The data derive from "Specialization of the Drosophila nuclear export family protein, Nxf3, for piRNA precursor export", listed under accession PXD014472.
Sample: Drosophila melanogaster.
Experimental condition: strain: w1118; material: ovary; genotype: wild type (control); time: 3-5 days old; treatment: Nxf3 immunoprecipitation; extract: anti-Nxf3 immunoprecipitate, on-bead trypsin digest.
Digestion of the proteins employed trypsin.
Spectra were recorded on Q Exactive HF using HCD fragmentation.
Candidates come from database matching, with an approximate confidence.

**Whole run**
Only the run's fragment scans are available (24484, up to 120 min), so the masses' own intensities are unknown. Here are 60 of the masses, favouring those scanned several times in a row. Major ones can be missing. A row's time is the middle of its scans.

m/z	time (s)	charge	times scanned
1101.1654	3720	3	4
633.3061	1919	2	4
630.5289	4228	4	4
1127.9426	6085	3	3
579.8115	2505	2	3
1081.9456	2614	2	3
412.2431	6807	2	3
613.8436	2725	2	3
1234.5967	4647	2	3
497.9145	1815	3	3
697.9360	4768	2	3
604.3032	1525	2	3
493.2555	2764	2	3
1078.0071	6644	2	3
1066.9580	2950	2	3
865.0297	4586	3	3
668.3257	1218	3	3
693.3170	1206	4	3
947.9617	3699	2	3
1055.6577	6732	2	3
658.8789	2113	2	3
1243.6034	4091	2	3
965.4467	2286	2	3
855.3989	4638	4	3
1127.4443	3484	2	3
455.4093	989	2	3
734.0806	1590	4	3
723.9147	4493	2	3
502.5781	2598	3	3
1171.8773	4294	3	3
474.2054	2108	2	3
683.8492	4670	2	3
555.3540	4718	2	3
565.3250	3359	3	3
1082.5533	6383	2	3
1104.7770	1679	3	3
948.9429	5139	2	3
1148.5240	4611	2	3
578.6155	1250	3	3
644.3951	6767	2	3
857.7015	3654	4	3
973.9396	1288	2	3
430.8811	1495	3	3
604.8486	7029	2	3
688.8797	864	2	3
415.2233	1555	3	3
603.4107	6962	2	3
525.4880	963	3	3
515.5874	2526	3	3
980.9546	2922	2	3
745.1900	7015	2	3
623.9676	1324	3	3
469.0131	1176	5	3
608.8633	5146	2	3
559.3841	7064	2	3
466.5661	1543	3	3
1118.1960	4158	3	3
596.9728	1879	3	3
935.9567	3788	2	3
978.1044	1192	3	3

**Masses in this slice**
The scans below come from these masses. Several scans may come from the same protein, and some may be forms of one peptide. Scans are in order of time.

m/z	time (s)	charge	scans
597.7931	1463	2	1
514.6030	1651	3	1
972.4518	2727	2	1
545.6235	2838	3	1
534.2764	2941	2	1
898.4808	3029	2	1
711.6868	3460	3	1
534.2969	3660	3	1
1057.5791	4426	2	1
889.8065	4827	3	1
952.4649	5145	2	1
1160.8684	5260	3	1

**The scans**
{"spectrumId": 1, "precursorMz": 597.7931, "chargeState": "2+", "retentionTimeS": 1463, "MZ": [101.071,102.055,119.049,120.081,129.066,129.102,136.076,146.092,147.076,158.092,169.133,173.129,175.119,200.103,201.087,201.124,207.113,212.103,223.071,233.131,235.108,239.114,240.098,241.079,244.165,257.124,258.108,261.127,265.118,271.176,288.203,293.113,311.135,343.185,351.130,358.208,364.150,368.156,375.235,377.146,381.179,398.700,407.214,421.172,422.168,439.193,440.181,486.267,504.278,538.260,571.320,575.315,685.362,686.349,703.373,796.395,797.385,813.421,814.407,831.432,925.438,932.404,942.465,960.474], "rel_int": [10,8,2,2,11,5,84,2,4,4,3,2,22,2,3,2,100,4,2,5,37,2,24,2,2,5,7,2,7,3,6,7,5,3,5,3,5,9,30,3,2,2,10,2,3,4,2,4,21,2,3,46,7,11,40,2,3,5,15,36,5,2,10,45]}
Peak identities: 101.071 = immonium Q; 102.055 = immonium E; 136.076 = immonium Y; 158.092 = y1-NH3; 173.129 = internal SL-CO; 175.119 = y1; 200.103 = internal QA; 201.087 = internal AE; 201.124 = internal SL; 207.113 = a2; 235.108 = b2; 240.098 = internal EQ-H2O; 257.124 = internal QQ; 258.108 = internal EQ; 265.118 = internal YE-CO; 271.176 = y2-NH3; 288.203 = y2; 293.113 = internal YE; 343.185 = y6-H2O++; 358.208 = y3-NH3; 364.150 = b3; 375.235 = y3; 407.214 = y7-H2O++; 421.172 = internal YEQ; 486.267 = y4-H2O; 504.278 = y4; 575.315 = y5; 685.362 = y6-H2O; 686.349 = y6-NH3; 703.373 = y6; 813.421 = y7-H2O; 814.407 = y7-NH3; 831.432 = y7; 942.465 = y8-H2O; 960.474 = y8
Candidate: AYEQQAESLR
Estimated confidence: 99%
Next best: none

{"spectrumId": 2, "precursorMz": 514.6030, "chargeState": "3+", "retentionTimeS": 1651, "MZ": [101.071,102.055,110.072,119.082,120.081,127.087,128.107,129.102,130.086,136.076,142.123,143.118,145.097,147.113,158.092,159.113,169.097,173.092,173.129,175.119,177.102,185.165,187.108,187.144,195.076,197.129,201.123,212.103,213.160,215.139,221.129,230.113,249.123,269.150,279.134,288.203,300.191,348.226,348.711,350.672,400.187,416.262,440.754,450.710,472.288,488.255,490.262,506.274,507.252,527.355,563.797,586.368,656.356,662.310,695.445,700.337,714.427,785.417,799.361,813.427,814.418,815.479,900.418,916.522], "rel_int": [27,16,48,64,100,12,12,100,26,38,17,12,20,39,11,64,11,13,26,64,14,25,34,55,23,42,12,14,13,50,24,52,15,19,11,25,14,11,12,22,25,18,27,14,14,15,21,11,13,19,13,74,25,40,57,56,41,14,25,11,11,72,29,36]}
Peak identities: 101.071 = immonium Q; 102.055 = immonium E; 110.072 = immonium H; 158.092 = y1-NH3; 175.119 = y1; 212.103 = b2-H2O; 230.113 = b2; 300.191 = internal SVL; 400.187 = y7++; 440.754 = b8++; 450.710 = y8++; 490.262 = y4; 507.252 = y9++; 563.797 = y10++; 662.310 = y6; 799.361 = y7; 900.418 = y8
Candidate: TQSVLLTHGDSVER
Estimated confidence: 99%
Next best: none

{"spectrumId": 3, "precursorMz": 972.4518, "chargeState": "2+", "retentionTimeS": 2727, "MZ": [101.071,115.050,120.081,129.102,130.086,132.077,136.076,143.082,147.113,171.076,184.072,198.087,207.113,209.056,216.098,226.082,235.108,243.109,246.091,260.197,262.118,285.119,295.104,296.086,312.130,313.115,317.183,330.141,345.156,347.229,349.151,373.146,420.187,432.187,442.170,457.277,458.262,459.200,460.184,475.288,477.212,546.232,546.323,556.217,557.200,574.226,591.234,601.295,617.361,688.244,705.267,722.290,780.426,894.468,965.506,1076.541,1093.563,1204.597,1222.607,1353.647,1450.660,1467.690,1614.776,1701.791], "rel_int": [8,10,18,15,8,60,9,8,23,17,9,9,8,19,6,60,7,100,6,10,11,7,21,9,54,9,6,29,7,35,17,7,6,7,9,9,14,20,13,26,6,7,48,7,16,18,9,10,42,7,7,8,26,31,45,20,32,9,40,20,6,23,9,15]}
Peak identities: 101.071 = immonium Q; 120.081 = immonium F; 129.102 = y1-H2O; 130.086 = y1-NH3; 136.076 = immonium Y; 143.082 = internal AA; 147.113 = y1; 198.087 = internal QS-H2O; 207.113 = internal SF-CO; 216.098 = internal QS; 226.082 = b2-NH3; 235.108 = internal SF; 243.109 = b2; 246.091 = internal NM; 260.197 = y2; 262.118 = internal FN; 312.130 = b3-H2O; 313.115 = b3-NH3; 330.141 = b3; 347.229 = y3; 349.151 = internal SFN; 420.187 = internal ANYA; 457.277 = y4-H2O; 458.262 = y4-NH3; 459.200 = b4-H2O; 460.184 = b4-NH3; 475.288 = y4; 477.212 = b4; 546.323 = y5; 574.226 = b5-NH3; 617.361 = y6; 705.267 = b6-NH3; 722.290 = b6; 780.426 = y7; 894.468 = y8; 965.506 = y9; 1076.541 = y10-NH3; 1093.563 = y10; 1204.597 = y11-H2O; 1222.607 = y11; 1353.647 = y12; 1450.660 = y13-NH3; 1467.690 = y13; 1701.791 = y15
Candidate: NQSFNMEQANYAAQSLK
Estimated confidence: 99%
Next best: none

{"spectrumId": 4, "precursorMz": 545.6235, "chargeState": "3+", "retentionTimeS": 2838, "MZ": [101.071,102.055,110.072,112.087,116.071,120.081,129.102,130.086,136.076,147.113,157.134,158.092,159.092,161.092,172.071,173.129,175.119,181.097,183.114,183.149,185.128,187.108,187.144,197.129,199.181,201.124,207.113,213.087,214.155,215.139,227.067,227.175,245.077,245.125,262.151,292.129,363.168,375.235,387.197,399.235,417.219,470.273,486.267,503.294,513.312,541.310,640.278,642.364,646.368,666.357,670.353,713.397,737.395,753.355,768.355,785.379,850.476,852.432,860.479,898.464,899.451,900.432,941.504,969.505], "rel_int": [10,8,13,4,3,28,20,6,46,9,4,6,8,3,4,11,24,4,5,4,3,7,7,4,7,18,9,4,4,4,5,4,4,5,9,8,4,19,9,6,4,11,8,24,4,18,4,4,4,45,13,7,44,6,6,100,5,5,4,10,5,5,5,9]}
Peak identities: 101.071 = immonium Q; 102.055 = immonium E; 112.087 = immonium R-NH3; 136.076 = immonium Y; 157.134 = internal IA-CO; 158.092 = y1-NH3; 173.129 = internal LS-CO; 175.119 = y1; 183.114 = internal LS-H2O; 185.128 = internal IA; 201.124 = internal LS; 227.067 = internal ED-H2O; 245.077 = internal ED; 245.125 = y2-NH3; 262.151 = y2; 292.129 = internal YQ; 363.168 = internal AYQ; 375.235 = y3; 399.235 = b3; 470.273 = b4; 486.267 = y4-NH3; 503.294 = y4; 513.312 = a5; 541.310 = b5; 666.357 = y5; 670.353 = b6; 737.395 = y6; 768.355 = b7-NH3; 785.379 = b7; 850.476 = y7; 898.464 = b8; 941.504 = a9; 969.505 = b9
Candidate: RIEAAEDIAYQLSR
Estimated confidence: 99%
Next best: none

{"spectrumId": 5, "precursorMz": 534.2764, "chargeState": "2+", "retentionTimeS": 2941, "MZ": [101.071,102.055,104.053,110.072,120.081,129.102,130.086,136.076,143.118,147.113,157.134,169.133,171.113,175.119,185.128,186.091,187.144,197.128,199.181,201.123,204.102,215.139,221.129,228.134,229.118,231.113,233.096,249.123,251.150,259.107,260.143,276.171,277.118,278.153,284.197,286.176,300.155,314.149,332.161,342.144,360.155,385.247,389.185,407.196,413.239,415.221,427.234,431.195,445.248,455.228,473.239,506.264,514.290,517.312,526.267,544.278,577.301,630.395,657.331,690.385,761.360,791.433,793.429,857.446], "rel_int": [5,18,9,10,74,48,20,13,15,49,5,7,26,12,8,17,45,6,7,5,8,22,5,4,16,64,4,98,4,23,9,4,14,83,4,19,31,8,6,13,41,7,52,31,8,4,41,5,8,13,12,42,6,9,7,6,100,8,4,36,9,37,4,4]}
Peak identities: 102.055 = a1; 104.053 = immonium M; 120.081 = immonium F; 129.102 = y1-H2O; 130.086 = y1-NH3; 143.118 = internal AV-CO; 147.113 = y1; 157.134 = internal LA-CO; 171.113 = internal AV; 185.128 = internal LA; 187.144 = internal TL-CO; 197.128 = internal TL-H2O; 201.123 = internal VE-CO; 215.139 = internal TL; 229.118 = internal VE; 249.123 = a2; 259.107 = b2-H2O; 260.143 = y2-H2O; 277.118 = b2; 278.153 = y2; 284.197 = internal LAV; 286.176 = internal TLA; 300.155 = internal AVE; 360.155 = b3-H2O; 385.247 = internal TLAV; 389.185 = y3-H2O; 407.196 = y3; 413.239 = internal LAVE; 431.195 = internal AVEM; 473.239 = b4-H2O; 506.264 = y4; 544.278 = b5-H2O; 577.301 = y5; 690.385 = y6; 791.433 = y7
Candidate: EFTLAVEMK
Estimated confidence: 99%
Next best: none

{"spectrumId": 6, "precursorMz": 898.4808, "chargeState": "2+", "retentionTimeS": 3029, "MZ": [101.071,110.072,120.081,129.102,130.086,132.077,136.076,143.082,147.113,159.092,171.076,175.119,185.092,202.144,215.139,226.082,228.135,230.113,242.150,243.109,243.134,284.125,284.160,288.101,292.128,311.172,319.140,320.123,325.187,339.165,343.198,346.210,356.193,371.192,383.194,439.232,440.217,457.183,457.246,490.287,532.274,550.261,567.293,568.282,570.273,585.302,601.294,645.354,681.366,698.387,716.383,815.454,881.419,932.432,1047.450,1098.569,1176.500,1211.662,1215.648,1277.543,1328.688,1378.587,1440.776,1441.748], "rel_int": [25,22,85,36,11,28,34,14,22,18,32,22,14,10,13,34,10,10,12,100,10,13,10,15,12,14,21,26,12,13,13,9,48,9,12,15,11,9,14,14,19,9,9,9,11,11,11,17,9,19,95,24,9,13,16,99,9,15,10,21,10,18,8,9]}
Peak identities: 101.071 = immonium Q; 129.102 = y1-H2O; 130.086 = y1-NH3; 147.113 = y1; 215.139 = internal LT; 226.082 = b2-NH3; 230.113 = internal TQ; 242.150 = internal QL; 243.109 = b2; 243.134 = internal EL; 284.125 = internal PAD; 325.187 = internal QLT-H2O; 339.165 = b3-NH3; 343.198 = internal QLT; 356.193 = b3; 383.194 = internal PADV; 439.232 = b4-H2O; 440.217 = b4-NH3; 457.246 = b4; 490.287 = y4; 567.293 = b5-H2O; 568.282 = b5-NH3; 585.302 = b5; 681.366 = b6-NH3; 698.387 = b6; 716.383 = y6; 815.454 = y7; 1098.569 = y10; 1211.662 = y11; 1440.776 = y13
Candidate: NQLTQLPADVPETELK
Estimated confidence: 99%
Next best: none

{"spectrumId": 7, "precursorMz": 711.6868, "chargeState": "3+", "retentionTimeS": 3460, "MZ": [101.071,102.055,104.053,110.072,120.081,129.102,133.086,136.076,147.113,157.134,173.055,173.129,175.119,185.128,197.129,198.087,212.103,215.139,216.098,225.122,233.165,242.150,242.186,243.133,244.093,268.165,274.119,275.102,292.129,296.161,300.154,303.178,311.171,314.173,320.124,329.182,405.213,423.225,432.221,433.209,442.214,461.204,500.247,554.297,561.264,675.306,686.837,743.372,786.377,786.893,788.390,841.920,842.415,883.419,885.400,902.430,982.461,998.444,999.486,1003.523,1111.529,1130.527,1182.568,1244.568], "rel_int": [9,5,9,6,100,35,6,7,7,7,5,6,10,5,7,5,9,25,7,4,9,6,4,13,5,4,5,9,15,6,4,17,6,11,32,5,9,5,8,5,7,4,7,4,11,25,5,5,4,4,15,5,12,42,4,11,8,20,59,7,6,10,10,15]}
Peak identities: -
Candidate: none found

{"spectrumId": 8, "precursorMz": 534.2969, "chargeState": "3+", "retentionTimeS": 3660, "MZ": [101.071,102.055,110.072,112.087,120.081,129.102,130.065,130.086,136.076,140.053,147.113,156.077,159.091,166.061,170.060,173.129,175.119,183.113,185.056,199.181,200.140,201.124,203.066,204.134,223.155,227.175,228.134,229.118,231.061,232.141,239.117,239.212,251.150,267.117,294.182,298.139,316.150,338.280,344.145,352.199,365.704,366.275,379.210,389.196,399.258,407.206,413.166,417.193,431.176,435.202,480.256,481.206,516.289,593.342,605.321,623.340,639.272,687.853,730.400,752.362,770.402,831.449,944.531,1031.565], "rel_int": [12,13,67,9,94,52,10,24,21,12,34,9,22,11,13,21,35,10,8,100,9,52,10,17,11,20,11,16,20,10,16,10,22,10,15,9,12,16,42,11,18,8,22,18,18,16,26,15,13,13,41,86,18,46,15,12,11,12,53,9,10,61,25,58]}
Peak identities: 110.072 = immonium H; 112.087 = immonium R-NH3; 120.081 = immonium F; 173.129 = internal IS-CO; 175.119 = y1; 183.113 = internal IS-H2O; 199.181 = a2; 201.124 = internal IS; 203.066 = internal DD-CO; 223.155 = internal HL-CO; 227.175 = b2; 229.118 = internal LD; 231.061 = internal DD; 232.141 = y2; 251.150 = internal HL; 298.139 = internal DIS-H2O; 316.150 = internal DIS; 344.145 = internal LDD; 352.199 = internal LTH; 365.704 = y6++; 379.210 = y3; 431.176 = internal DDIS; 480.256 = y4; 516.289 = y9++; 593.342 = y5; 687.853 = y12++; 730.400 = y6; 831.449 = y7; 944.531 = y8; 1031.565 = y9
Candidate: ILDDISLTHLTFGR
Estimated confidence: 99%
Next best: none

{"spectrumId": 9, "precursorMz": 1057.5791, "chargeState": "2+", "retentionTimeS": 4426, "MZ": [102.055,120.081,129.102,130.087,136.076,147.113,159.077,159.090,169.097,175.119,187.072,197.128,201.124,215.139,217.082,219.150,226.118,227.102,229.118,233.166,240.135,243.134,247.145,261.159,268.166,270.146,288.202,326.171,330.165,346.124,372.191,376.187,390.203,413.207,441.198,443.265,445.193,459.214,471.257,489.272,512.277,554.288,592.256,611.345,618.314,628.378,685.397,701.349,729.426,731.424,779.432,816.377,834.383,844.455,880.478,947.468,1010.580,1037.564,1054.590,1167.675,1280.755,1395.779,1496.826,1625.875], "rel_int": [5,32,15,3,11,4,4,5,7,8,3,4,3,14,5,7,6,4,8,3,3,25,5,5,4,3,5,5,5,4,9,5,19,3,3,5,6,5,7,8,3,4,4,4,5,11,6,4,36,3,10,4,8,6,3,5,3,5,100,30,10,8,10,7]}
Peak identities: 102.055 = a1; 120.081 = immonium F; 169.097 = internal PA; 175.119 = y1; 201.124 = internal VE-CO; 215.139 = a2; 217.082 = internal TD; 219.150 = internal FV-CO; 229.118 = internal VE; 233.166 = internal LF-CO; 240.135 = internal PAA; 243.134 = b2; 247.145 = internal FV; 261.159 = internal LF; 270.146 = internal TPA; 288.202 = y2; 326.171 = internal PLD; 330.165 = internal VET; 346.124 = internal ETD; 372.191 = b3-H2O; 376.187 = internal FVE; 390.203 = b3; 443.265 = y4-NH3; 445.193 = internal VETD; 471.257 = b4-H2O; 489.272 = b4; 618.314 = b5; 628.378 = y6; 701.349 = b6-H2O; 729.426 = y7; 816.377 = b7-H2O; 834.383 = b7; 844.455 = y8; 947.468 = b8; 1037.564 = y10-NH3; 1054.590 = y10; 1167.675 = y11; 1280.755 = y12; 1395.779 = y13; 1496.826 = y14; 1625.875 = y15
Candidate: ELFVETDILPLDTPAATIR
Estimated confidence: 99%
Next best: none

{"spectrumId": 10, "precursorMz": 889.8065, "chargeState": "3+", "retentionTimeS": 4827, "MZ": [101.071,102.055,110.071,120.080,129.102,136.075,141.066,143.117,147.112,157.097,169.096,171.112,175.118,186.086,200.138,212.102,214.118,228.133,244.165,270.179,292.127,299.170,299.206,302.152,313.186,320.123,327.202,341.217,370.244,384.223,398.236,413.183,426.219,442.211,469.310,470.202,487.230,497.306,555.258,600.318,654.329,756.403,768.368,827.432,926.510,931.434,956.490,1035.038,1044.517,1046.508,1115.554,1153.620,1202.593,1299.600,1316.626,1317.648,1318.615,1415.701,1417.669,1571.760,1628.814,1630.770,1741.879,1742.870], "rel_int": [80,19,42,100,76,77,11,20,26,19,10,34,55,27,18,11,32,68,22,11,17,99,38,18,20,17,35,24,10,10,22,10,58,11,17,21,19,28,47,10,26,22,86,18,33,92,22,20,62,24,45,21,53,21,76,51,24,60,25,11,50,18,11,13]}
Peak identities: 101.071 = immonium Q; 102.055 = immonium E; 110.071 = immonium H; 129.102 = internal GV-CO; 136.075 = immonium Y; 143.117 = a2; 157.097 = internal GV; 171.112 = b2; 175.118 = y1; 186.086 = internal GQ; 214.118 = internal VN; 228.133 = internal GLG; 270.179 = internal LGV; 299.170 = b3; 302.152 = internal MGL; 313.186 = internal VVN; 327.202 = internal GLGV; 341.217 = internal LGVA; 413.183 = b4-NH3; 426.219 = y4; 470.202 = b5-NH3; 487.230 = b5; 555.258 = y5; 600.318 = b6; 654.329 = y6; 756.403 = b8; 768.368 = y7; 827.432 = b9; 926.510 = b10; 931.434 = y8; 956.490 = y19++; 1044.517 = y9; 1115.554 = y10; 1153.620 = b13; 1202.593 = y11; 1299.600 = y12-NH3; 1316.626 = y12; 1415.701 = y13; 1628.814 = y16; 1741.879 = y17; 1742.870 = y17 13C
Candidate: IGQMGLGVAVLGGVVNSALYNVEGGHR
Estimated confidence: 99%
Next best: none

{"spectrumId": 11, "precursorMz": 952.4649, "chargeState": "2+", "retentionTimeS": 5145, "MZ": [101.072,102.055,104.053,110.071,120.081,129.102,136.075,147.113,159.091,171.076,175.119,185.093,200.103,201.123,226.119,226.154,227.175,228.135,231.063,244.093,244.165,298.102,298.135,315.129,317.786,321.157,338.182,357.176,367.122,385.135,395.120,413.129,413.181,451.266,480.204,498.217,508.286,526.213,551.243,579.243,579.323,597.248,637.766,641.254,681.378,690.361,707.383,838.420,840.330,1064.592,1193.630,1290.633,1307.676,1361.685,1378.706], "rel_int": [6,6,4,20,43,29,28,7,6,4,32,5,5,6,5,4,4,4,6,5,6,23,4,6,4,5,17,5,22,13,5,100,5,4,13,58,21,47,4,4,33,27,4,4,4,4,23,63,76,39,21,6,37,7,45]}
Peak identities: 101.072 = immonium Q; 102.055 = immonium E; 104.053 = immonium M; 136.075 = immonium Y; 175.119 = y1; 200.103 = internal QA; 227.175 = internal II; 231.063 = internal DD; 244.093 = internal NE; 298.102 = b3; 315.129 = internal ANE; 321.157 = y2-NH3; 338.182 = y2; 357.176 = internal NEI; 385.135 = a4; 395.120 = b4-H2O; 413.129 = b4; 451.266 = y3; 498.217 = a5; 508.286 = y4; 526.213 = b5; 579.243 = b6-H2O; 579.323 = y5; 597.248 = b6; 690.361 = y6-NH3; 707.383 = y6; 838.420 = y7; 840.330 = b8; 1064.592 = y9; 1193.630 = y10; 1307.676 = y11; 1361.685 = y12-NH3; 1378.706 = y12
Candidate: (-17.03)-QADDIANEIIMQAGLYR
Estimated confidence: 99%
Next best: none

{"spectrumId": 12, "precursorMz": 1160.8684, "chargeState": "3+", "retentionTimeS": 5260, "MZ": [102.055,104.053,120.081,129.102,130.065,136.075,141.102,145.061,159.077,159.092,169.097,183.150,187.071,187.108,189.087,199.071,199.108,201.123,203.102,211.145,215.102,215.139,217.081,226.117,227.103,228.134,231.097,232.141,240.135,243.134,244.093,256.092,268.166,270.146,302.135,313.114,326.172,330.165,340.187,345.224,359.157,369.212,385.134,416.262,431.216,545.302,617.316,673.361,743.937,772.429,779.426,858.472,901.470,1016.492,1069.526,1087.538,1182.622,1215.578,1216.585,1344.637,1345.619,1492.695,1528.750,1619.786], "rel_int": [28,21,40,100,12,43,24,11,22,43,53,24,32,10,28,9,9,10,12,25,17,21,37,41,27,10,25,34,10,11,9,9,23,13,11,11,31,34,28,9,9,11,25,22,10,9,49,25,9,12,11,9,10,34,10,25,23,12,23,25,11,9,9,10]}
Peak identities: 102.055 = immonium E; 104.053 = immonium M; 120.081 = immonium F; 232.141 = y2; 345.224 = y3; 416.262 = y4; 545.302 = y5; 673.361 = y6; 772.429 = y7; 901.470 = y8; 1016.492 = y9; 1069.526 = y10-H2O; 1087.538 = y10; 1182.622 = b10; 1216.585 = y11; 1345.619 = y12; 1492.695 = y13
Candidate: KINIDQIEDIQDDMADMFEQ(+0.98)ADEVQEALGR
Estimated confidence: 70%
Next best: KINIDQIEDIQDDMADMFEQADEVQEALGR isolated at M+1 - 5%; KIN(+0.98)IDQIEDIQDDMADMFEQADEVQEALGR - 5%

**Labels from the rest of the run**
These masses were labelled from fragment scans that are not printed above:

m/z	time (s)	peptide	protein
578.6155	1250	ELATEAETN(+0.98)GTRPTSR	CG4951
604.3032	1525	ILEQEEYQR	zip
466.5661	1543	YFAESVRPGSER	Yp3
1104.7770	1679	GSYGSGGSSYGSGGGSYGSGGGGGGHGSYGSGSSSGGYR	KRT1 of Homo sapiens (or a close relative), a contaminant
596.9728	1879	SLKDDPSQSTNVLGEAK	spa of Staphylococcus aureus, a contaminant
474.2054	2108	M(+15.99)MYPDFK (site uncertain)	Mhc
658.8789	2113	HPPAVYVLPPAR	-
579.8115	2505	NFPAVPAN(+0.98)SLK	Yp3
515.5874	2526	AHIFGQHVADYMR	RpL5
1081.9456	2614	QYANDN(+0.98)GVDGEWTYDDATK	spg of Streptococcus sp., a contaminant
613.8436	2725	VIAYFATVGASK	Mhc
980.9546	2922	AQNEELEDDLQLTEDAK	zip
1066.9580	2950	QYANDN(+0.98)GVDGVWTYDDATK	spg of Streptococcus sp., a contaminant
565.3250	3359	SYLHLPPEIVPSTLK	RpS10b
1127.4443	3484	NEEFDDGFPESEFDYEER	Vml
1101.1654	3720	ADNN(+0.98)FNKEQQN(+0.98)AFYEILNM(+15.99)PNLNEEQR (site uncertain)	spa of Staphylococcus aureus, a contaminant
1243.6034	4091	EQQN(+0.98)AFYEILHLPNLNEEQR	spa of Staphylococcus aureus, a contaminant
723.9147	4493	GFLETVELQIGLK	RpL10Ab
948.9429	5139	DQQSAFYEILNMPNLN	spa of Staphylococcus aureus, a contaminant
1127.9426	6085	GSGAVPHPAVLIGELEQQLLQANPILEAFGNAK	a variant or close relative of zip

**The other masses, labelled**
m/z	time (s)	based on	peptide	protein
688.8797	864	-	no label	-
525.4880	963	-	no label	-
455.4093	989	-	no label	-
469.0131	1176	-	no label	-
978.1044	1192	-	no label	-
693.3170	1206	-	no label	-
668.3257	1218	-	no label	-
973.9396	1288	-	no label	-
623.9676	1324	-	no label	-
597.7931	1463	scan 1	AYEQQAESLR	Vps60
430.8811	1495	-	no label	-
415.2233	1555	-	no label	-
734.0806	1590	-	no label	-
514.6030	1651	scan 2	TQSVLLTHGDSVER	bur
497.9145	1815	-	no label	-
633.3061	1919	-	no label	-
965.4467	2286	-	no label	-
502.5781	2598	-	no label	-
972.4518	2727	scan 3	NQSFNMEQANYAAQSLK	Vps60
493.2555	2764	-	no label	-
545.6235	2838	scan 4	RIEAAEDIAYQLSR	Phb1
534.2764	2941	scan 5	EFTLAVEMK	Phb1
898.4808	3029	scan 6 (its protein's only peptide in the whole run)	NQLTQLPADVPETELK	eIF2Bdelta (rests on one peptide)
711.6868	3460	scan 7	no label	-
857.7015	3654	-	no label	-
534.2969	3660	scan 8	ILDDISLTHLTFGR	Phb1
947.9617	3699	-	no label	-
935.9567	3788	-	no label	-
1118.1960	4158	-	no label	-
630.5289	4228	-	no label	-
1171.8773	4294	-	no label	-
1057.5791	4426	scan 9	ELFVETDILPLDTPAATIR	bur
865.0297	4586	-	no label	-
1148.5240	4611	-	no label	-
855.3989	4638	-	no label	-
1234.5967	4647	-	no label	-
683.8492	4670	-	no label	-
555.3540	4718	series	likely a PEG-type polymer or detergent, one of a series 44.026 Da apart in neutral mass	-
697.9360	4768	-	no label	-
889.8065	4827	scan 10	IGQMGLGVAVLGGVVNSALYNVEGGHR	Phb1
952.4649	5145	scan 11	(-17.03)-QADDIANEIIMQAGLYR	bur
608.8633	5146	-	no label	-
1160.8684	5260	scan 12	KINIDQIEDIQDDMADMFEQ(+0.98)ADEVQEALGR (modification uncertain)	Vps60
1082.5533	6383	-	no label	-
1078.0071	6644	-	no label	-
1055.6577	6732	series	likely a PEG-type polymer or detergent, one of a series 44.026 Da apart in neutral mass	-
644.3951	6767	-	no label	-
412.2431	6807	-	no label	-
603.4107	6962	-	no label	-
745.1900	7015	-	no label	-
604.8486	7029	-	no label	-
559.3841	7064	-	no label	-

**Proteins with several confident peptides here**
- Scans 1, 3 and 12: 3 peptides of Charged multivesicular body protein 5 (Vps60, Q9VVI9). These scans cover residues 74-100 and 122-151 of its 226 residues.
- Scans 2, 9 and 11: 3 peptides of GMP synthase (glutamine-hydrolyzing) (bur, Q9VIE7). These scans cover residues 38-56, 137-150 and 579-595 of its 683 residues.
- Scans 4, 5, 8 and 10: 4 peptides of Prohibitin 1 (Phb1, P24156). These scans cover residues 9-35, 164-186 and 240-253 of its 276 residues.